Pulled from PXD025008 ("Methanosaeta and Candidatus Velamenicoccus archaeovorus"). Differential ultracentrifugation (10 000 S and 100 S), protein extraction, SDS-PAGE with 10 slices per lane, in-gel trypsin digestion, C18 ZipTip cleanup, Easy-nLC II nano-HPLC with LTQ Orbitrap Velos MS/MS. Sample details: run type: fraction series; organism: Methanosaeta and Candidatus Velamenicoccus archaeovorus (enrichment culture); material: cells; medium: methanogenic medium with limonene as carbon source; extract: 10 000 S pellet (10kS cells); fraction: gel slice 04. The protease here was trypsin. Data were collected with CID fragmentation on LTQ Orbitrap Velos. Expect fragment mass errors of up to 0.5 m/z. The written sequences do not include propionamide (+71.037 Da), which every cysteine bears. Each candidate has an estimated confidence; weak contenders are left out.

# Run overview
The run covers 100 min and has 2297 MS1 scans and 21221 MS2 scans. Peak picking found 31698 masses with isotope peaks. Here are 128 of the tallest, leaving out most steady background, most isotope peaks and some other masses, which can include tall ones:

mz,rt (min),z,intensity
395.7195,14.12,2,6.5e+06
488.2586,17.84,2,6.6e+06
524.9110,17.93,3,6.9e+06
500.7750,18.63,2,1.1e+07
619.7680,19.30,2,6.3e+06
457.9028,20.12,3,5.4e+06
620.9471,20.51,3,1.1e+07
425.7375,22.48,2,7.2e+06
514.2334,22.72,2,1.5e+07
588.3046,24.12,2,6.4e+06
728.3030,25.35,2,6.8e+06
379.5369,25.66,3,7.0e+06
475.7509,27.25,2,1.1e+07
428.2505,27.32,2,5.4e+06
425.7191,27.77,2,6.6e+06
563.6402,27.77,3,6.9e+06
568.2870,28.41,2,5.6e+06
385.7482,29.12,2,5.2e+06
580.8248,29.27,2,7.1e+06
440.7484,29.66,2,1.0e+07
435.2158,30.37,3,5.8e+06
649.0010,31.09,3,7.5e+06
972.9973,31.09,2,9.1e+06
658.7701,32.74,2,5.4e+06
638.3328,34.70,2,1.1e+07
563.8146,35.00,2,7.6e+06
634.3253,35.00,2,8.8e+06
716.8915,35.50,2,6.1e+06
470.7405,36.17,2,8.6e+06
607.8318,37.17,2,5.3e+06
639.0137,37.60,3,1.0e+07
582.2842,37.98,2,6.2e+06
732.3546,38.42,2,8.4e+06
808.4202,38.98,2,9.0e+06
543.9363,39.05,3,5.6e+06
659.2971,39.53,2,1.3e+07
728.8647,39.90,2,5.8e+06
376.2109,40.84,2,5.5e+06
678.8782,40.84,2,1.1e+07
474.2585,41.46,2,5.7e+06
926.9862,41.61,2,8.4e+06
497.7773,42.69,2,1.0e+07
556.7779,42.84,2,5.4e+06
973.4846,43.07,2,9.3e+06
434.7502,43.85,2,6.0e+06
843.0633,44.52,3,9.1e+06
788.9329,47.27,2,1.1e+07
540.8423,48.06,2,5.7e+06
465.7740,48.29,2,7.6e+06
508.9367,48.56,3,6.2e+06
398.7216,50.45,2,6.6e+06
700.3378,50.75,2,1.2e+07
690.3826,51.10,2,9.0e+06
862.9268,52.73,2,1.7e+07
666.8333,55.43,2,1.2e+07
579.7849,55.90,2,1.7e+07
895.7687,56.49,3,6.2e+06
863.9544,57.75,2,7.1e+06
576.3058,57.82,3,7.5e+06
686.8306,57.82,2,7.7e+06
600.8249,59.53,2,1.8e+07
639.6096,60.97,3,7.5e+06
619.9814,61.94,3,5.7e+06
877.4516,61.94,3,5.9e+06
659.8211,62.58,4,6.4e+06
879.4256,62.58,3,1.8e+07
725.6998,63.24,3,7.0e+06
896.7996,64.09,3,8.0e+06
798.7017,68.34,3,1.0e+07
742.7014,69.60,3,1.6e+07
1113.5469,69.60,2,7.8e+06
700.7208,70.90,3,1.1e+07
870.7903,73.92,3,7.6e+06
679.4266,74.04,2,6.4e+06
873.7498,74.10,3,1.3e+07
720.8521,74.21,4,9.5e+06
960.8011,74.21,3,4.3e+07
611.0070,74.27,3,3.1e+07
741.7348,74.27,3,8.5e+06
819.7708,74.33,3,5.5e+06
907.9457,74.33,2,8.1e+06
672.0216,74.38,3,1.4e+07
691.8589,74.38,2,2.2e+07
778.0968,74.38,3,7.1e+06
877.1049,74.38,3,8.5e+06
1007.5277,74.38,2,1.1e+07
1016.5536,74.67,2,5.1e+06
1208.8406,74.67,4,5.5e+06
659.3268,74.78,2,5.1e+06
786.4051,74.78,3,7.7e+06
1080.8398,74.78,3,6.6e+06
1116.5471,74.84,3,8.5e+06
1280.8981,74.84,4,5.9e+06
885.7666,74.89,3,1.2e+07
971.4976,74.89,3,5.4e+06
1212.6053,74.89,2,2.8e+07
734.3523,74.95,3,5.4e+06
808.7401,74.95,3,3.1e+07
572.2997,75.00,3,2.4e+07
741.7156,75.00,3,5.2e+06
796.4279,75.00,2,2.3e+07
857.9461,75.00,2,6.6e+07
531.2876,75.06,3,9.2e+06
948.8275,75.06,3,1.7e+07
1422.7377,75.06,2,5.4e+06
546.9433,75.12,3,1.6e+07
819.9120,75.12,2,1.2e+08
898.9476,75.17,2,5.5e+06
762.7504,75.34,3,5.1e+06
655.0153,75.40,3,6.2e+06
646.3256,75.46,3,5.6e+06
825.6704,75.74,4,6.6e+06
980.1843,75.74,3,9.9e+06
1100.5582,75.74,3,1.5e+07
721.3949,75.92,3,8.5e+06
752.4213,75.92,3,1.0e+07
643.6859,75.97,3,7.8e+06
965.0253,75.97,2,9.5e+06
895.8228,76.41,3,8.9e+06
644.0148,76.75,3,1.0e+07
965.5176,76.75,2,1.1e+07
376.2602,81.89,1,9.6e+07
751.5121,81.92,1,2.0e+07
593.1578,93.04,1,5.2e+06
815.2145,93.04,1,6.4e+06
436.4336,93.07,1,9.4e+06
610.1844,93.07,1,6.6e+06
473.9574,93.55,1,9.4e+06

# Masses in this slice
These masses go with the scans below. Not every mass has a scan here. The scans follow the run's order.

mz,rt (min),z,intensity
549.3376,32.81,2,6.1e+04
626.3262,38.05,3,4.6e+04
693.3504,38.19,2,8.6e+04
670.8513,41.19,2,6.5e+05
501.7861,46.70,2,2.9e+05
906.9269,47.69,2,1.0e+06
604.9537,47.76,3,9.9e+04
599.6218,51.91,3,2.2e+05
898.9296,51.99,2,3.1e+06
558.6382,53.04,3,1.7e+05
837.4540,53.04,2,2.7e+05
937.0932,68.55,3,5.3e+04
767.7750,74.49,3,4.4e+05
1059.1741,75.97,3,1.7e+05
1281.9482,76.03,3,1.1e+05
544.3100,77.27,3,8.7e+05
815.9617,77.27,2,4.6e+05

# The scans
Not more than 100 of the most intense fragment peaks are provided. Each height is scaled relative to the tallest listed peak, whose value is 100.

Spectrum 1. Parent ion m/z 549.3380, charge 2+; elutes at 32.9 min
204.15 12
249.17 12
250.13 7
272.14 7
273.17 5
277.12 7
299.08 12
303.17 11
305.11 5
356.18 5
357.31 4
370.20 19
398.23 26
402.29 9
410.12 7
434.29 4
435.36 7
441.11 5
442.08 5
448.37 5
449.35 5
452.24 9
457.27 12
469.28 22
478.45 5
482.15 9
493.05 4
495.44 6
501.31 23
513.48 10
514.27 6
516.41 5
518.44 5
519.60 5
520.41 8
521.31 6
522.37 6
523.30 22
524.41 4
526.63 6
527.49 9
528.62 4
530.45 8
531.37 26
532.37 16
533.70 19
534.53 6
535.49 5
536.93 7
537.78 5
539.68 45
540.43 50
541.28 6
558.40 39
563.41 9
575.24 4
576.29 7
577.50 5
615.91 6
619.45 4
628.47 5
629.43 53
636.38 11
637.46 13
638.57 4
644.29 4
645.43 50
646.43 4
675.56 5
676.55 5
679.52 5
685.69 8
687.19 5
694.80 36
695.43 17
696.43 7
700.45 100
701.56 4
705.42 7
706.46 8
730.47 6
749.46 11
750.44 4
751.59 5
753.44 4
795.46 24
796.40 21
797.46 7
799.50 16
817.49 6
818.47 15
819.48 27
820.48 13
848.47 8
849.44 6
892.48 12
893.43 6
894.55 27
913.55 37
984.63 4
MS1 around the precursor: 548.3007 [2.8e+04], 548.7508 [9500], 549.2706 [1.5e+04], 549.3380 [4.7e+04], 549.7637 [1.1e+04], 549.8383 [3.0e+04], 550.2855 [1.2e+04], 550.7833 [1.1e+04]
Assignment: IANVAAGVVVGK 99%
Fragment matches: 204.15: y2 | 303.17: y3 | 402.29: y4 | 501.31: y5 | 558.40: y6 | 629.43: y7 | 700.45: y8 | 799.50: y9 | 913.55: y10 | 457.27: y10++ | 984.63: y11 | 299.08: b3 | 398.23: b4 | 469.28: b5 | 696.43: b8 | 795.46: b9 | 894.55: b10 | 452.24: b5-NH3 | 522.37: b6-H2O | 523.30: b6-NH3 | 370.20: a4 | 540.43: p-H2O++ | 524.41: b6-NH3 iso1 | 701.56: y8 iso1

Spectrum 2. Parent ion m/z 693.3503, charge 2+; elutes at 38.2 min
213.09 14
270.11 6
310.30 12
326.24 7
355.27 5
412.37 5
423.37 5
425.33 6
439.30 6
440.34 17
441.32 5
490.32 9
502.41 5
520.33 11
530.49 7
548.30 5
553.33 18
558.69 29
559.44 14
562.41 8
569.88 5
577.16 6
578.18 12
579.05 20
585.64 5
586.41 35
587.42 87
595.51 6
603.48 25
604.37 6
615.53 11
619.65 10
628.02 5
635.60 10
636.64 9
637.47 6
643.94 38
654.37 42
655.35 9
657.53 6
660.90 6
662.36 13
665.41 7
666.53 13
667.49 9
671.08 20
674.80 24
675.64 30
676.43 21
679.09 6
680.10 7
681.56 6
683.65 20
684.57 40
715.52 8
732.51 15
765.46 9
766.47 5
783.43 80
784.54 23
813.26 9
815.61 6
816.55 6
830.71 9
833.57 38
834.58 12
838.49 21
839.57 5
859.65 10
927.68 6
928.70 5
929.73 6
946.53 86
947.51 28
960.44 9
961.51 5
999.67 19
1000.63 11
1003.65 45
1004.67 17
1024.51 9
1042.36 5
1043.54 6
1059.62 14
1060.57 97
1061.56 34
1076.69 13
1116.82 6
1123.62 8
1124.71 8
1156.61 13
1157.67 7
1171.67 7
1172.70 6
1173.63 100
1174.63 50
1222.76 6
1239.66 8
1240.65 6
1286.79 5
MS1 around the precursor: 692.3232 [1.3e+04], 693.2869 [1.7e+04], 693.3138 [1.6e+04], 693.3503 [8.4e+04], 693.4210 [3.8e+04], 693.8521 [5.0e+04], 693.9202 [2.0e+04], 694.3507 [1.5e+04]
Assignment: VLLNYETNEYK 99%
Fragment matches: 310.30: y2 | 439.30: y3 | 553.33: y4 | 654.37: y5 | 783.43: y6 | 946.53: y7 | 1060.57: y8 | 1173.63: y9 | 587.42: y9++ | 1286.79: y10 | 643.94: y10++ | 326.24: b3 | 440.34: b4 | 603.48: b5 | 732.51: b6 | 833.57: b7 | 1076.69: b9 | 1239.66: b10 | 765.46: y6-H2O | 1043.54: y8-NH3 | 1156.61: y9-NH3 | 423.37: b4-NH3 | 586.41: b5-NH3 | 715.52: b6-NH3 | 815.61: b7-H2O | 1059.62: b9-NH3 | 1222.76: b10-NH3 | 412.37: a4 | 684.57: p-H2O++ | 441.32: b4 iso1 | 604.37: b5 iso1 | 655.35: y5 iso1 | 784.54: y6 iso1 | 834.58: b7 iso1 | 1061.56: y8 iso1 | 1157.67: y9-NH3 iso1 | 1174.63: y9 iso1 | 1240.65: b10 iso1

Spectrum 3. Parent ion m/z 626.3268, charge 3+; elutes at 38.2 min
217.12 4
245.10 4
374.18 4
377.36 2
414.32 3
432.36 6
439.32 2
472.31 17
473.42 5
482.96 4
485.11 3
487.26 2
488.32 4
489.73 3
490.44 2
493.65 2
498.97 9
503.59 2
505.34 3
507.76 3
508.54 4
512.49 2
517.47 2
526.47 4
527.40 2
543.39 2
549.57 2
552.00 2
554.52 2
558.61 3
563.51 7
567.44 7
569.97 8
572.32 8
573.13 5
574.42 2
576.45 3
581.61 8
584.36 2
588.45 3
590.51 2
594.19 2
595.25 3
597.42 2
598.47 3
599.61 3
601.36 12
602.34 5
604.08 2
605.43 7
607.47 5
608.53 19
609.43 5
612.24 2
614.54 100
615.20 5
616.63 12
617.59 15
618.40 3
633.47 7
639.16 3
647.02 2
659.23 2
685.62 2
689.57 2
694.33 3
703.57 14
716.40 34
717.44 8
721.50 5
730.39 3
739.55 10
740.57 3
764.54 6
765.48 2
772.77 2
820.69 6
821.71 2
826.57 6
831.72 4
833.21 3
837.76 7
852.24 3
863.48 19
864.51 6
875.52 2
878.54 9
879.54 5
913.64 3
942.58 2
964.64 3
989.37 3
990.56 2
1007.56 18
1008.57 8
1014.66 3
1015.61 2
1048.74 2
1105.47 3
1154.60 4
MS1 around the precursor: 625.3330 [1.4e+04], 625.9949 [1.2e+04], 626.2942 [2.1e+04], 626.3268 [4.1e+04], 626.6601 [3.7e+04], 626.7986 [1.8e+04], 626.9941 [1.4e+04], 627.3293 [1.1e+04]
Assignment: LVKGEVISSTFDEPAER 99%
Fragment matches: 472.31: y4 | 601.36: y5 | 716.40: y6 | 863.48: y7 | 739.55: b7 | 826.57: b8 | 913.64: b9 | 1014.66: b10 | 703.57: b13++ | 584.36: y5-NH3 | 617.59: y11-H2O++ | 608.53: b6-H2O | 721.50: b7-H2O | 498.97: b10-H2O++ | 572.32: b11-H2O++ | 473.42: y4 iso1 | 602.34: y5 iso1 | 717.44: y6 iso1 | 864.51: y7 iso1 | 1015.61: b10 iso1

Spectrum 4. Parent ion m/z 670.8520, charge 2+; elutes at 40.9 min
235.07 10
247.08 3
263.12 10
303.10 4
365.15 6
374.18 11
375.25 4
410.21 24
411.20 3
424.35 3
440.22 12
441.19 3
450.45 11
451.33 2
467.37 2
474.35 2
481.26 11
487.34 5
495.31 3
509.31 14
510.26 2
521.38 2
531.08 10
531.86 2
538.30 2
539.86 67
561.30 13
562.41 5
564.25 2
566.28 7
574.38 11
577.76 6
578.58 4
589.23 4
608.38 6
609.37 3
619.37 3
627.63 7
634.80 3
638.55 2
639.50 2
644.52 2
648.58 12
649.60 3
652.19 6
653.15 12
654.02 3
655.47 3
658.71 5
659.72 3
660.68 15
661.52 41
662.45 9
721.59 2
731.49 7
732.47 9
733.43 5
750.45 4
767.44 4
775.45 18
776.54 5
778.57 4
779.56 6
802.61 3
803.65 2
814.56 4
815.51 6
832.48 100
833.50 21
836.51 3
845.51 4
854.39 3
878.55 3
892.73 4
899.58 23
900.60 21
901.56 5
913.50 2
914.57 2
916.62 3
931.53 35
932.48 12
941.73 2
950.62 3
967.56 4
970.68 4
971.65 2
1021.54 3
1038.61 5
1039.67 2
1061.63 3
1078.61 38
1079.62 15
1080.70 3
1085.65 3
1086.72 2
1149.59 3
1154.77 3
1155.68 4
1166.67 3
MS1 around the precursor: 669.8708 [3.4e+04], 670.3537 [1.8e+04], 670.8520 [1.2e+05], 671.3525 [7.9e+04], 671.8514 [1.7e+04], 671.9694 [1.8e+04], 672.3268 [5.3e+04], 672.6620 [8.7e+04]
Assignment: YVFVGNSSLAGAR 99%
Fragment matches: 374.18: y4 | 487.34: y5 | 574.38: y6 | 661.52: y7 | 775.45: y8 | 832.48: y9 | 931.53: y10 | 1078.61: y11 | 539.86: y11++ | 263.12: b2 | 410.21: b3 | 509.31: b4 | 566.28: b5 | 767.44: b7 | 854.39: b8 | 967.56: b9 | 1038.61: b10 | 1166.67: b12 | 913.50: y10-H2O | 750.45: b7-NH3 | 836.51: b8-H2O | 1021.54: b10-NH3 | 1149.59: b12-NH3 | 235.07: a2 | 481.26: a4 | 538.30: a5 | 375.25: y4 iso1 | 411.20: b3 iso1 | 510.26: b4 iso1 | 662.45: y7 iso1 | 776.54: y8 iso1 | 833.50: y9 iso1 | 932.48: y10 iso1 | 1039.67: b10 iso1 | 1079.62: y11 iso1

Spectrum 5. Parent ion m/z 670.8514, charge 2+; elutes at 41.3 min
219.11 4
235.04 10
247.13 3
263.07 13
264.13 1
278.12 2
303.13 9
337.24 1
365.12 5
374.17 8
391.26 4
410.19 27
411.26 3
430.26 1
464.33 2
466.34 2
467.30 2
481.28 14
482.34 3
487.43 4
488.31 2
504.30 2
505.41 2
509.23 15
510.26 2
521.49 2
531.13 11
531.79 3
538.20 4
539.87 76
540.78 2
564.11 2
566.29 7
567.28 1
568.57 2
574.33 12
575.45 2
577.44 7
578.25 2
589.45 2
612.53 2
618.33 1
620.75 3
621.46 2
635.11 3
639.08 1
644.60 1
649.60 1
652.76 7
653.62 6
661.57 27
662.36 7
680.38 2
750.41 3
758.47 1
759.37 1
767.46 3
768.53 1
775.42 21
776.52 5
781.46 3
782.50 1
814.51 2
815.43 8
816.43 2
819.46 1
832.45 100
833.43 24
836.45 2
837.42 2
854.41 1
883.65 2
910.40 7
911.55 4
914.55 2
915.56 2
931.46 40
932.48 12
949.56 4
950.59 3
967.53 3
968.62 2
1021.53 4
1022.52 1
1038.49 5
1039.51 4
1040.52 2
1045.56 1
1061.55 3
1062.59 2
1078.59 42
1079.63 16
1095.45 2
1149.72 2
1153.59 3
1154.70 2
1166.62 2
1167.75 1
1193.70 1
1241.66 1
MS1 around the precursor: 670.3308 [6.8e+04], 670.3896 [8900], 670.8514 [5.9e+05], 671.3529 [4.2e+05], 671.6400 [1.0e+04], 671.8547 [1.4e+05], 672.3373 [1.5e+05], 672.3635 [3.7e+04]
The same precursor as scan 4 and at about the same time. Shared peaks include that scan's y4, y5, y6, y8, y9, y10, y11 and y11++.
Assignment: YVFVGNSSLAGAR 99%
Fragment matches: 303.13: y3 | 374.17: y4 | 487.43: y5 | 574.33: y6 | 775.42: y8 | 832.45: y9 | 931.46: y10 | 466.34: y10++ | 1078.59: y11 | 539.87: y11++ | 263.07: b2 | 410.19: b3 | 509.23: b4 | 566.29: b5 | 680.38: b6 | 767.46: b7 | 967.53: b9 | 1038.49: b10 | 1166.62: b12 | 815.43: y9-NH3 | 1061.55: y11-NH3 | 750.41: b7-NH3 | 836.45: b8-H2O | 949.56: b9-H2O | 1021.53: b10-NH3 | 235.04: a2 | 481.28: a4 | 538.20: a5 | 411.26: b3 iso1 | 510.26: b4 iso1 | 567.28: b5 iso1 | 575.45: y6 iso1 | 768.53: b7 iso1 | 776.52: y8 iso1 | 816.43: y9-NH3 iso1 | 833.43: y9 iso1 | 932.48: y10 iso1 | 968.62: b9 iso1 | 1022.52: b10-NH3 iso1 | 1039.51: b10 iso1 | 1062.59: y11-NH3 iso1 | 1079.63: y11 iso1 | 1167.75: b12 iso1

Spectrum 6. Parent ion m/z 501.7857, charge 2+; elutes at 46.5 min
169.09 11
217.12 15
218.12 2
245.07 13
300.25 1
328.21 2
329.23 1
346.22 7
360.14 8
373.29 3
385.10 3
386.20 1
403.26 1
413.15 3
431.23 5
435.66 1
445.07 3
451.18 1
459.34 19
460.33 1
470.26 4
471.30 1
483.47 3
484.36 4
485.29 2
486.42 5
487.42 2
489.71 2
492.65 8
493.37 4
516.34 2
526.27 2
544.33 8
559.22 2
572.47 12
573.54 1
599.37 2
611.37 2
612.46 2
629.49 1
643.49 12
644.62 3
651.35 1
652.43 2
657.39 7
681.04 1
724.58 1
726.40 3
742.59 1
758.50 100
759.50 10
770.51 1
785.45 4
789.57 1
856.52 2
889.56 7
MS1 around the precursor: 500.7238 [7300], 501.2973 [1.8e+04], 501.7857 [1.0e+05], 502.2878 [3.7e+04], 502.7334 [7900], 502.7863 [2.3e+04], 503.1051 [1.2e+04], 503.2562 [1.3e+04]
Assignment: LMDALLQAK 99%
Fragment matches: 346.22: y3 | 459.34: y4 | 572.47: y5 | 643.49: y6 | 758.50: y7 | 889.56: y8 | 245.07: b2 | 360.14: b3 | 431.23: b4 | 544.33: b5 | 657.39: b6 | 785.45: b7 | 856.52: b8 | 413.15: b4-H2O | 526.27: b5-H2O | 217.12: a2 | 516.34: a5 | 460.33: y4 iso1 | 573.54: y5 iso1 | 644.62: y6 iso1 | 759.50: y7 iso1

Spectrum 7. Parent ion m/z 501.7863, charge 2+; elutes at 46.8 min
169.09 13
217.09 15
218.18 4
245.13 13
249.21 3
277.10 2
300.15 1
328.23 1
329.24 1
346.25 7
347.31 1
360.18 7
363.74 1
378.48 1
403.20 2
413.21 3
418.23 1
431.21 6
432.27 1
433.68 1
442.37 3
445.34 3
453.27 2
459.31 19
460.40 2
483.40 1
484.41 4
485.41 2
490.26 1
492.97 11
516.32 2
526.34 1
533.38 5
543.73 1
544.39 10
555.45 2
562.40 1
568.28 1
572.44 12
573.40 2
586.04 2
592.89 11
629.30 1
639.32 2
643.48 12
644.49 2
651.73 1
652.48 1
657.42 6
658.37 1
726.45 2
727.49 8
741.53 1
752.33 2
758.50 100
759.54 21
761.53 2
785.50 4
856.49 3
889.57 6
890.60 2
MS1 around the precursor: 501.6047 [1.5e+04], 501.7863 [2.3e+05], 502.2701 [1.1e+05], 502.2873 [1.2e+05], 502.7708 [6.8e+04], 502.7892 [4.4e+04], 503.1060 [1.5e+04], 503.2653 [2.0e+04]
Same precursor as scan 6 and at about the same time. Shared peaks include scan 6's b7, b8, y3, y4, y5, y6, y7 and y8.
Assignment: LMDALLQAK 99%
Fragment matches: 218.18: y2 | 346.25: y3 | 459.31: y4 | 572.44: y5 | 643.48: y6 | 758.50: y7 | 889.57: y8 | 445.34: y8++ | 245.13: b2 | 360.18: b3 | 431.21: b4 | 544.39: b5 | 657.42: b6 | 785.50: b7 | 856.49: b8 | 442.37: y4-NH3 | 555.45: y5-NH3 | 413.21: b4-H2O | 217.09: a2 | 492.97: p-H2O++ | 432.27: b4 iso1 | 460.40: y4 iso1 | 573.40: y5 iso1 | 644.49: y6 iso1 | 658.37: b6 iso1 | 759.54: y7 iso1 | 890.60: y8 iso1

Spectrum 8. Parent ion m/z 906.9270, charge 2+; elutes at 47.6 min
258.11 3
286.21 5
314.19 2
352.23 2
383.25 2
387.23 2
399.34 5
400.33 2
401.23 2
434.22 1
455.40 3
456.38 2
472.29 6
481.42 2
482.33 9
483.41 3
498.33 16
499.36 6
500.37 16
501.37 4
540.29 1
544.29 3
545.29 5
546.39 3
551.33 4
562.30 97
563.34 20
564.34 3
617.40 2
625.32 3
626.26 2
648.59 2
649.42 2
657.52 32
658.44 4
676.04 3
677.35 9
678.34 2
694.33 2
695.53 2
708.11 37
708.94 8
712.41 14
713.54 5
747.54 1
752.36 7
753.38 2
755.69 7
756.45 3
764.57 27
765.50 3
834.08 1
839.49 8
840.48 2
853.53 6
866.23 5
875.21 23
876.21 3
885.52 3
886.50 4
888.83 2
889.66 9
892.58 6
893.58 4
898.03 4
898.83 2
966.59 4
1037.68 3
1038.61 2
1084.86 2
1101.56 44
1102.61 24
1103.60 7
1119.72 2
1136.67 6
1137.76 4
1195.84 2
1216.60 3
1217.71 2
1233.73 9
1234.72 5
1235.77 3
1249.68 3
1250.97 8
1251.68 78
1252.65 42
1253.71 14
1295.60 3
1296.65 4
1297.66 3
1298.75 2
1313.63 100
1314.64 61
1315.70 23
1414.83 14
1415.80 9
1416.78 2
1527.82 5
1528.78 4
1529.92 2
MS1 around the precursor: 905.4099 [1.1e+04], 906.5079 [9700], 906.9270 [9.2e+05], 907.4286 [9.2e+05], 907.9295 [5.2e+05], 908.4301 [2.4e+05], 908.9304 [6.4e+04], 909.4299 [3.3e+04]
Assignment: WVLTPDPTPEDPGNM[Oxidation]K 90%
Fragment matches: 562.30: y5 | 677.35: y6 | 1101.56: y10 | 551.33: y10++ | 1216.60: y11 | 1313.63: y12 | 657.52: y12++ | 1414.83: y13 | 708.11: y13++ | 1527.82: y14 | 764.57: y14++ | 286.21: b2 | 399.34: b3 | 500.37: b4 | 712.41: b6 | 1136.67: b10 | 1251.68: b11 | 544.29: y5-H2O | 545.29: y5-NH3 | 885.52: y8-H2O | 886.50: y8-NH3 | 1295.60: y12-H2O | 1296.65: y12-NH3 | 482.33: b4-H2O | 892.58: b8-H2O | 1233.73: b11-H2O | 472.29: a4 | 898.03: p-H2O++ | 400.33: b3 iso1 | 483.41: b4-H2O iso1 | 501.37: b4 iso1 | 563.34: y5 iso1 | 678.34: y6 iso1 | 713.54: b6 iso1 | 893.58: b8-H2O iso1 | 1102.61: y10 iso1 | 1137.76: b10 iso1 | 1217.71: y11 iso1 | 1234.72: b11-H2O iso1 | 1252.65: b11 iso1 | 1297.66: y12-NH3 iso1 | 1314.64: y12 iso1 | 1415.80: y13 iso1 | 1528.78: y14 iso1

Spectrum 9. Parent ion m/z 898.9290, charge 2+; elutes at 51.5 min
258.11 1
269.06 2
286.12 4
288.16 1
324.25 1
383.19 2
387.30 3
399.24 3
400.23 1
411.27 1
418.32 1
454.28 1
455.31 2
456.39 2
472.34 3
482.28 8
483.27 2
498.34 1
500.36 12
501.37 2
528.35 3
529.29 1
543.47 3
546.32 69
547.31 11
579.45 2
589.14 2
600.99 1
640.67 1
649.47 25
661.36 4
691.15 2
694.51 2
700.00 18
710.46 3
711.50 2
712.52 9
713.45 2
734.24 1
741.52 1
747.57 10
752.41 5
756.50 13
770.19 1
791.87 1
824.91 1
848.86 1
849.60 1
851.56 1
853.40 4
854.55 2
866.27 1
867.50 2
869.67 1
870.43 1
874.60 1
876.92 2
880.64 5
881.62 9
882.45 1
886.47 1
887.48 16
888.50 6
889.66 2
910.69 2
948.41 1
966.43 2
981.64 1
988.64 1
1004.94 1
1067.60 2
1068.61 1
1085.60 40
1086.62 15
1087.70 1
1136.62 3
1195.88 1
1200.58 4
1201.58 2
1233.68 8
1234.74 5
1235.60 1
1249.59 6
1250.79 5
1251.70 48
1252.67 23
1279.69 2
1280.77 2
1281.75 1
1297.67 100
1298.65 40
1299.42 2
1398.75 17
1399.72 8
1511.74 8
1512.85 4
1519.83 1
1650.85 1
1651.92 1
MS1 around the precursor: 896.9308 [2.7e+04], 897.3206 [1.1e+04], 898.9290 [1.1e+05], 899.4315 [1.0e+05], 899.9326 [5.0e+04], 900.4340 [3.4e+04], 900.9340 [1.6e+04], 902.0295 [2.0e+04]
Compared with scan 8, this peptide measures about 16.00 Da lighter. Recurring here: that scan's b2, b3, b4, b6, b10 and b11. Shifted by that mass, divided by the ion's charge: that scan's y5 to 546.32, y6 to 661.36, y10 to 1085.60, y10++ to 543.47, y11 to 1200.58.
Assignment: WVLTPDPTPEDPGNMK 99%
Fragment matches: 546.32: y5 | 661.36: y6 | 887.48: y8 | 1085.60: y10 | 543.47: y10++ | 1200.58: y11 | 1297.67: y12 | 649.47: y12++ | 1398.75: y13 | 700.00: y13++ | 1511.74: y14 | 756.50: y14++ | 286.12: b2 | 399.24: b3 | 500.36: b4 | 712.52: b6 | 1136.62: b10 | 1251.70: b11 | 528.35: y5-H2O | 1280.77: y12-NH3 | 747.57: y14-H2O++ | 482.28: b4-H2O | 694.51: b6-H2O | 1233.68: b11-H2O | 472.34: a4 | 483.27: b4-H2O iso1 | 501.37: b4 iso1 | 547.31: y5 iso1 | 713.45: b6 iso1 | 888.50: y8 iso1 | 1086.62: y10 iso1 | 1201.58: y11 iso1 | 1234.74: b11-H2O iso1 | 1252.67: b11 iso1 | 1281.75: y12-NH3 iso1 | 1298.65: y12 iso1 | 1399.72: y13 iso1 | 1512.85: y14 iso1

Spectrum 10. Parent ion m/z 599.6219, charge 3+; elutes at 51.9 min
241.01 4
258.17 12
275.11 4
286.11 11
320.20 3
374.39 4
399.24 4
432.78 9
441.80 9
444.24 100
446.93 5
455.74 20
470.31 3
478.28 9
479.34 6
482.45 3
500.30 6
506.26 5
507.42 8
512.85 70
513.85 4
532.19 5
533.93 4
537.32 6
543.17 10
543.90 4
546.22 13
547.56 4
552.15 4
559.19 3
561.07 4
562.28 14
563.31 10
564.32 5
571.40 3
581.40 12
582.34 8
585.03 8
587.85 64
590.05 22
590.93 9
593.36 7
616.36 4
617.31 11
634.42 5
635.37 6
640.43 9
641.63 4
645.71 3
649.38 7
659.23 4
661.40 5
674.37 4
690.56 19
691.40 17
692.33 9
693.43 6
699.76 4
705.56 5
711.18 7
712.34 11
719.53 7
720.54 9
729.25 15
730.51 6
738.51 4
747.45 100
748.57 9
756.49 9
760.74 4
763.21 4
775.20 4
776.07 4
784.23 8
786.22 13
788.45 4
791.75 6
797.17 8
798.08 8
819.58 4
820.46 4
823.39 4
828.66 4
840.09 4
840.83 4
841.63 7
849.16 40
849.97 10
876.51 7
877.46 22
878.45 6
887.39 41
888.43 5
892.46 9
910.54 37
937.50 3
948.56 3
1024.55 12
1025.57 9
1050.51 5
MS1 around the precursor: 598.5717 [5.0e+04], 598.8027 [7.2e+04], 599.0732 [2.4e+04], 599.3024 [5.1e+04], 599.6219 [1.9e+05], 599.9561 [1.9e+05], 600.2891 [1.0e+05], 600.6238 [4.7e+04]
Same neutral mass as scan 9, in a different charge state and at about the same time. Recurring here: scan 9's b3, b4, b6, y5, y8, y10++, y13++ and y14++.
Assignment: WVLTPDPTPEDPGNMK 90%
Fragment matches: 546.22: y5 | 887.39: y8 | 444.24: y8++ | 543.17: y10++ | 699.76: y13++ | 756.49: y14++ | 286.11: b2 | 399.24: b3 | 500.30: b4 | 712.34: b6 | 910.54: b8 | 455.74: b8++ | 640.43: y12-H2O++ | 747.45: y14-H2O++ | 892.46: b8-H2O | 617.31: b11-H2O++ | 258.17: a2 | 888.43: y8 iso1

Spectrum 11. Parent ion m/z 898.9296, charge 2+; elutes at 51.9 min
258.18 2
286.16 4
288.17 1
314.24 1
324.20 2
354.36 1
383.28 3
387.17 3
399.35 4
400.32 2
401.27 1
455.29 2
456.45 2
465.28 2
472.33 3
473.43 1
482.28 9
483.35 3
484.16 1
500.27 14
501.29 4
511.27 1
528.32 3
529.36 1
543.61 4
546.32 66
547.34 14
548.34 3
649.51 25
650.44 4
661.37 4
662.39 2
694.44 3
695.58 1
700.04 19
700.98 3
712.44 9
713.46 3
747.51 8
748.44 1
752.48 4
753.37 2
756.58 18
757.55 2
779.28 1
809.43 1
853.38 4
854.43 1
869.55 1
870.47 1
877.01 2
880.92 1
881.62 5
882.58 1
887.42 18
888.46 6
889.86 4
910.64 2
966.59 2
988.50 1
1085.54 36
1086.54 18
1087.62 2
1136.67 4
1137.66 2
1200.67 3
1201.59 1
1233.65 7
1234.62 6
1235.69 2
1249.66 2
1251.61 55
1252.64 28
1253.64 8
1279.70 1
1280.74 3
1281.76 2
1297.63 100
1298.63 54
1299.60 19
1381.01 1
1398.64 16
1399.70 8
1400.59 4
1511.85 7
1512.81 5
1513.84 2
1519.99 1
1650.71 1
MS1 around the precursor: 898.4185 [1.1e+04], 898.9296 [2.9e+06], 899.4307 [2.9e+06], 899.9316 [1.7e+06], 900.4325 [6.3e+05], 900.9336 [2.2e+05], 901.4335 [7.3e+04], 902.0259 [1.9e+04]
The same neutral mass as scan 10, in a different charge state and at about the same time. Shared peaks include that scan's b2, b3, b4, b6, y5, y8, y13++ and y14++.
Assignment: WVLTPDPTPEDPGNMK 99%
Fragment matches: 546.32: y5 | 661.37: y6 | 887.42: y8 | 1085.54: y10 | 1200.67: y11 | 1297.63: y12 | 649.51: y12++ | 1398.64: y13 | 700.04: y13++ | 1511.85: y14 | 756.58: y14++ | 286.16: b2 | 399.35: b3 | 500.27: b4 | 712.44: b6 | 1136.67: b10 | 1251.61: b11 | 528.32: y5-H2O | 482.28: b4-H2O | 694.44: b6-H2O | 1233.65: b11-H2O | 258.18: a2 | 472.33: a4 | 501.29: b4 iso1 | 547.34: y5 iso1 | 662.39: y6 iso1 | 695.58: b6-H2O iso1 | 713.46: b6 iso1 | 888.46: y8 iso1 | 1086.54: y10 iso1 | 1137.66: b10 iso1 | 1201.59: y11 iso1 | 1252.64: b11 iso1 | 1298.63: y12 iso1 | 1399.70: y13 iso1 | 1512.81: y14 iso1

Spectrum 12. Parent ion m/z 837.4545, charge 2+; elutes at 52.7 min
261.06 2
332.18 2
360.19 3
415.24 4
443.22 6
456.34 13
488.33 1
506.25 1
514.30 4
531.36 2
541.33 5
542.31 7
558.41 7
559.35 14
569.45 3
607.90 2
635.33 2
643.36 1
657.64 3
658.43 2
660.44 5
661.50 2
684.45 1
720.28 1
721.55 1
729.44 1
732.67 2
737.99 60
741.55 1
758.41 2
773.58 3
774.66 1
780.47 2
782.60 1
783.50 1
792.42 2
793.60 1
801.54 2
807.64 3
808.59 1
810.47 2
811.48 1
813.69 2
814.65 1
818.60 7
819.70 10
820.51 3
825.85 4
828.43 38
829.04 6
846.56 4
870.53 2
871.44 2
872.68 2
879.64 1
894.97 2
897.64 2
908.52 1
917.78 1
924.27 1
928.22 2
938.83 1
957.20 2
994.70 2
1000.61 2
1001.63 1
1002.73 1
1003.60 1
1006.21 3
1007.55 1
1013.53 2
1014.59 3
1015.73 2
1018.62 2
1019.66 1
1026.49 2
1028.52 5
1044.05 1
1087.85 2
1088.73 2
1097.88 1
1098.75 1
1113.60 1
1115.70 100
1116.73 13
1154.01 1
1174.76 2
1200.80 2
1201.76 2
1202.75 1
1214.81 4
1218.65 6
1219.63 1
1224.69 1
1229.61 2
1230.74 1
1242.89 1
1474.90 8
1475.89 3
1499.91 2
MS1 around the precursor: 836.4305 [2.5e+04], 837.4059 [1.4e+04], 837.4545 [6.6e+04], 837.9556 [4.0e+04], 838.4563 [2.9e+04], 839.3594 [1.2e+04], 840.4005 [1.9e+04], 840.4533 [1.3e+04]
Assignment: QAPYVPTANYIPAIR 99%
Fragment matches: 456.34: y4 | 569.45: y5 | 732.67: y6 | 846.56: y7 | 1018.62: y9 | 1115.70: y10 | 558.41: y10++ | 1214.81: y11 | 607.90: y11++ | 1474.90: y13 | 737.99: y13++ | 773.58: y14++ | 559.35: b5 | 1218.65: b11 | 443.22: b4-NH3 | 541.33: b5-H2O | 542.31: b5-NH3 | 1200.80: b11-H2O | 1019.66: y9 iso1 | 1116.73: y10 iso1 | 1201.76: b11-H2O iso1 | 1219.63: b11 iso1 | 1475.89: y13 iso1

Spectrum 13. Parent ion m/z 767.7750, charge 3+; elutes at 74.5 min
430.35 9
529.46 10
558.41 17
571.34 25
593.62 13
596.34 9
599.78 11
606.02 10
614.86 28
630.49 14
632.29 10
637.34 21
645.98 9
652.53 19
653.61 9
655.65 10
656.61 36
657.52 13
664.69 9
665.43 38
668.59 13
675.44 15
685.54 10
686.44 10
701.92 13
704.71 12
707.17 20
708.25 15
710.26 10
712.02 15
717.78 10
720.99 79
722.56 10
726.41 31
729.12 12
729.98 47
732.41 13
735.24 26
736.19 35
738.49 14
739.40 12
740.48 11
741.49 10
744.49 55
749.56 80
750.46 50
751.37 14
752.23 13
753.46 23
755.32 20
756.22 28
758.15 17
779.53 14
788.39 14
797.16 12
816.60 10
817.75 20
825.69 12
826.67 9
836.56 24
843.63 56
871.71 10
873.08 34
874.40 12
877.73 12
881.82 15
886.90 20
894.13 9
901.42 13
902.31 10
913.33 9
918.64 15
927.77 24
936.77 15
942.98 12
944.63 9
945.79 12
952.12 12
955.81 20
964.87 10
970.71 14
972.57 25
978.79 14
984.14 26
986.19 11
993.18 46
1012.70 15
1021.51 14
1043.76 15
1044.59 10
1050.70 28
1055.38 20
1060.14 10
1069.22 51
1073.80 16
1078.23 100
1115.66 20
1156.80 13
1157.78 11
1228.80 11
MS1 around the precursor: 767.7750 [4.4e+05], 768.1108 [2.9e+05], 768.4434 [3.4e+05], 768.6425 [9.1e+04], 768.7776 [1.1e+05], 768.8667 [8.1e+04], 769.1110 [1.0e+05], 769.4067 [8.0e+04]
Assignment: LTIRPYELELTEVNTVLGLK 99%
Fragment matches: 430.35: y4 | 529.46: y5 | 630.49: y6 | 843.63: y8 | 972.57: y9 | 1115.66: b9 | 1228.80: b10 | 614.86: b10++ | 665.43: b11++ | 729.98: b12++ | 836.56: b14++ | 936.77: b16++ | 993.18: b17++ | 1078.23: b19++ | 726.41: b6-H2O | 656.61: b11-H2O++ | 720.99: b12-H2O++ | 1069.22: b19-H2O++ | 744.49: y7 or b6 | 779.53: y14++ or b13++

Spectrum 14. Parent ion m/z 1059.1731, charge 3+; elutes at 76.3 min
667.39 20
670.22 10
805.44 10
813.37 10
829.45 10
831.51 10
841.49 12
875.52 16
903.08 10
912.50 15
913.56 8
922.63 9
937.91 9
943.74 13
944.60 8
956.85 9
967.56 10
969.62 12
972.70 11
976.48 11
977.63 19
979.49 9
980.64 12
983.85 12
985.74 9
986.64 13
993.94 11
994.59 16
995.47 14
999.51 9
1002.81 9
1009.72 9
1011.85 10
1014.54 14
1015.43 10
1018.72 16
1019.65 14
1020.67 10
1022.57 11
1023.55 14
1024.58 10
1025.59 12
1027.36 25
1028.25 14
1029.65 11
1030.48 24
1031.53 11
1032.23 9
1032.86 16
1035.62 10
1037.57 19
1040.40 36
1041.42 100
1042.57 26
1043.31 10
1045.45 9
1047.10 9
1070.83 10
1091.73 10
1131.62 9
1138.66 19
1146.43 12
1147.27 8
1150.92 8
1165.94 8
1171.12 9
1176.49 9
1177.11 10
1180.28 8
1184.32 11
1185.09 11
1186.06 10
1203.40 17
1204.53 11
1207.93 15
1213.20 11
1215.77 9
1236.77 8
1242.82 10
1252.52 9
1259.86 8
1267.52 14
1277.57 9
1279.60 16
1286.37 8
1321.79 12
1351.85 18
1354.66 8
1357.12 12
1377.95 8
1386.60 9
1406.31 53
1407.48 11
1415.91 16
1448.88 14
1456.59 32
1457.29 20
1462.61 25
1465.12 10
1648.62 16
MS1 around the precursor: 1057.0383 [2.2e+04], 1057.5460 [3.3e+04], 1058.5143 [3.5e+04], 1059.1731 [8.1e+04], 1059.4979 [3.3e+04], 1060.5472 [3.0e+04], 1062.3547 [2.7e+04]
Assignment: no reliable match

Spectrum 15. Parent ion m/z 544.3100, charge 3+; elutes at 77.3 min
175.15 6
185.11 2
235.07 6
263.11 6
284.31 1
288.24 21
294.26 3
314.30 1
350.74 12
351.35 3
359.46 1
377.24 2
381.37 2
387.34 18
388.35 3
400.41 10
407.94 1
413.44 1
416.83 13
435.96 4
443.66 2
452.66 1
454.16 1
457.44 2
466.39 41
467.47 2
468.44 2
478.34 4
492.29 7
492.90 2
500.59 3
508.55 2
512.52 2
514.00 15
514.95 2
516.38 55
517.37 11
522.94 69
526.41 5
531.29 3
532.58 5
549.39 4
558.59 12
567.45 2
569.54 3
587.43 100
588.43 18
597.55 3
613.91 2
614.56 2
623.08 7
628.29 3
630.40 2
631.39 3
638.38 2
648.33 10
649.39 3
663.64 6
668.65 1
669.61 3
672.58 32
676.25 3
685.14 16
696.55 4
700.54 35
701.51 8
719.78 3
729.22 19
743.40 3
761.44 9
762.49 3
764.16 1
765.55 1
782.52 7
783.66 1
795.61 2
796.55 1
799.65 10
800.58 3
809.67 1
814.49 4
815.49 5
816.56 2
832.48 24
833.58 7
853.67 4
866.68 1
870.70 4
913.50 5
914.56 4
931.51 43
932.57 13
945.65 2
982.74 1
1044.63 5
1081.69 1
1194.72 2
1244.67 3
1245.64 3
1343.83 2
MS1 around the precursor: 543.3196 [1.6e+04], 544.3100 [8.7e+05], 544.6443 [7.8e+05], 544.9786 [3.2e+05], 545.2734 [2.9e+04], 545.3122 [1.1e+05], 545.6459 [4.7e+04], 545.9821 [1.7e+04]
Assignment: DFNTAVLAVLAEVIR 99%
Fragment matches: 175.15: y1 | 288.24: y2 | 387.34: y3 | 516.38: y4 | 587.43: y5 | 294.26: y5++ | 700.54: y6 | 350.74: y6++ | 799.65: y7 | 400.41: y7++ | 870.70: y8 | 435.96: y8++ | 492.29: y9++ | 685.14: y13++ | 263.11: b2 | 478.34: b4 | 648.33: b6 | 761.44: b7 | 832.48: b8 | 416.83: b8++ | 931.51: b9 | 466.39: b9++ | 1044.63: b10 | 522.94: b10++ | 558.59: b11++ | 1244.67: b12 | 623.08: b12++ | 1343.83: b13 | 672.58: b13++ | 729.22: b14++ | 782.52: y7-NH3 | 531.29: b5-H2O | 631.39: b6-NH3 | 743.40: b7-H2O | 814.49: b8-H2O | 815.49: b8-NH3 | 913.50: b9-H2O | 457.44: b9-H2O++ | 514.00: b10-H2O++ | 235.07: a2 | 388.35: y3 iso1 | 517.37: y4 iso1 | 588.43: y5 iso1 | 649.39: b6 iso1 | 701.51: y6 iso1 | 762.49: b7 iso1 | 783.66: y7-NH3 iso1 | 800.58: y7 iso1 | 816.56: b8-NH3 iso1 | 833.58: b8 iso1 | 932.57: b9 iso1 | 1245.64: b12 iso1

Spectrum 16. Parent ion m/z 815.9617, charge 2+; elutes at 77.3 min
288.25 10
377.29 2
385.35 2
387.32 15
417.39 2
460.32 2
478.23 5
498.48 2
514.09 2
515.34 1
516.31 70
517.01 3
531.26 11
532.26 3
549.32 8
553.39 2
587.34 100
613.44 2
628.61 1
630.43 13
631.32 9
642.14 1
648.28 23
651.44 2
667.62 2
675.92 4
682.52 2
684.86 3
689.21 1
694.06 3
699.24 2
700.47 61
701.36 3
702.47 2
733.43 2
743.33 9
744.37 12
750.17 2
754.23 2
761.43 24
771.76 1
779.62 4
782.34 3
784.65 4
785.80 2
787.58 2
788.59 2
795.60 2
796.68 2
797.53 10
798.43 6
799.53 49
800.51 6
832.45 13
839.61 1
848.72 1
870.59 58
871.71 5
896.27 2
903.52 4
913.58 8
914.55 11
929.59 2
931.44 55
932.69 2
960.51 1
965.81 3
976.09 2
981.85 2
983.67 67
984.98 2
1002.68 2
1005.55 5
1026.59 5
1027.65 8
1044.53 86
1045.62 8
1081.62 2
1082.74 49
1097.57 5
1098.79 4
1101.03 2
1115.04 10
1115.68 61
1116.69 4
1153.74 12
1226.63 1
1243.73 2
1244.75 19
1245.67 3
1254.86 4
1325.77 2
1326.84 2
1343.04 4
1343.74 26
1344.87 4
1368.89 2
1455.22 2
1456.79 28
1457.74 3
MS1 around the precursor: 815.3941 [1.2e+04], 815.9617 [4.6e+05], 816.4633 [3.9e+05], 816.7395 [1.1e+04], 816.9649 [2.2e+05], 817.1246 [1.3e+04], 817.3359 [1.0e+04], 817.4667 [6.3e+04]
The same neutral mass as scan 15, in a different charge state and at about the same time. Shared peaks include that scan's b13, y2, y3, y4, y5, y6, y7 and y8.
Assignment: DFNTAVLAVLAEVIR 99%
Fragment matches: 288.25: y2 | 387.32: y3 | 516.31: y4 | 587.34: y5 | 700.47: y6 | 799.53: y7 | 870.59: y8 | 983.67: y9 | 1082.74: y10 | 1153.74: y11 | 1254.86: y12 | 478.23: b4 | 549.32: b5 | 648.28: b6 | 761.43: b7 | 832.45: b8 | 931.44: b9 | 1044.53: b10 | 1115.68: b11 | 1244.75: b12 | 1343.74: b13 | 1456.79: b14 | 682.52: y6-H2O | 460.32: b4-H2O | 531.26: b5-H2O | 630.43: b6-H2O | 743.33: b7-H2O | 744.37: b7-NH3 | 913.58: b9-H2O | 914.55: b9-NH3 | 1026.59: b10-H2O | 1027.65: b10-NH3 | 1097.57: b11-H2O | 1326.84: b13-NH3 | 733.43: a7 | 903.52: a9 | 701.36: y6 iso1 | 800.51: y7 iso1 | 871.71: y8 iso1 | 1045.62: b10 iso1 | 1116.69: b11 iso1 | 1245.67: b12 iso1 | 1344.87: b13 iso1 | 1457.74: b14 iso1

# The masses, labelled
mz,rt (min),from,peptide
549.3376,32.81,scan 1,IANVAAGVVVGK
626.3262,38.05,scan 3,LVKGEVISSTFDEPAER
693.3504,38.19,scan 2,VLLNYETNEYK
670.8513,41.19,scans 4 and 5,YVFVGNSSLAGAR
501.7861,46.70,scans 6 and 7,LMDALLQAK
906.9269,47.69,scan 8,WVLTPDPTPEDPGNM[Oxidation]K
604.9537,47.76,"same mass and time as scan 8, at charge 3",WVLTPDPTPEDPGNM[Oxidation]K
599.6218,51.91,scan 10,WVLTPDPTPEDPGNMK
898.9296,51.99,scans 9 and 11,WVLTPDPTPEDPGNMK
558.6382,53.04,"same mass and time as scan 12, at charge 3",QAPYVPTANYIPAIR
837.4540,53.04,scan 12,QAPYVPTANYIPAIR
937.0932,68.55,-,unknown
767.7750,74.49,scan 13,LTIRPYELELTEVNTVLGLK
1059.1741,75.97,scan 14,unknown
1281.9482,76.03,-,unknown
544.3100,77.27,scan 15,DFNTAVLAVLAEVIR
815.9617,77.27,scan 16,DFNTAVLAVLAEVIR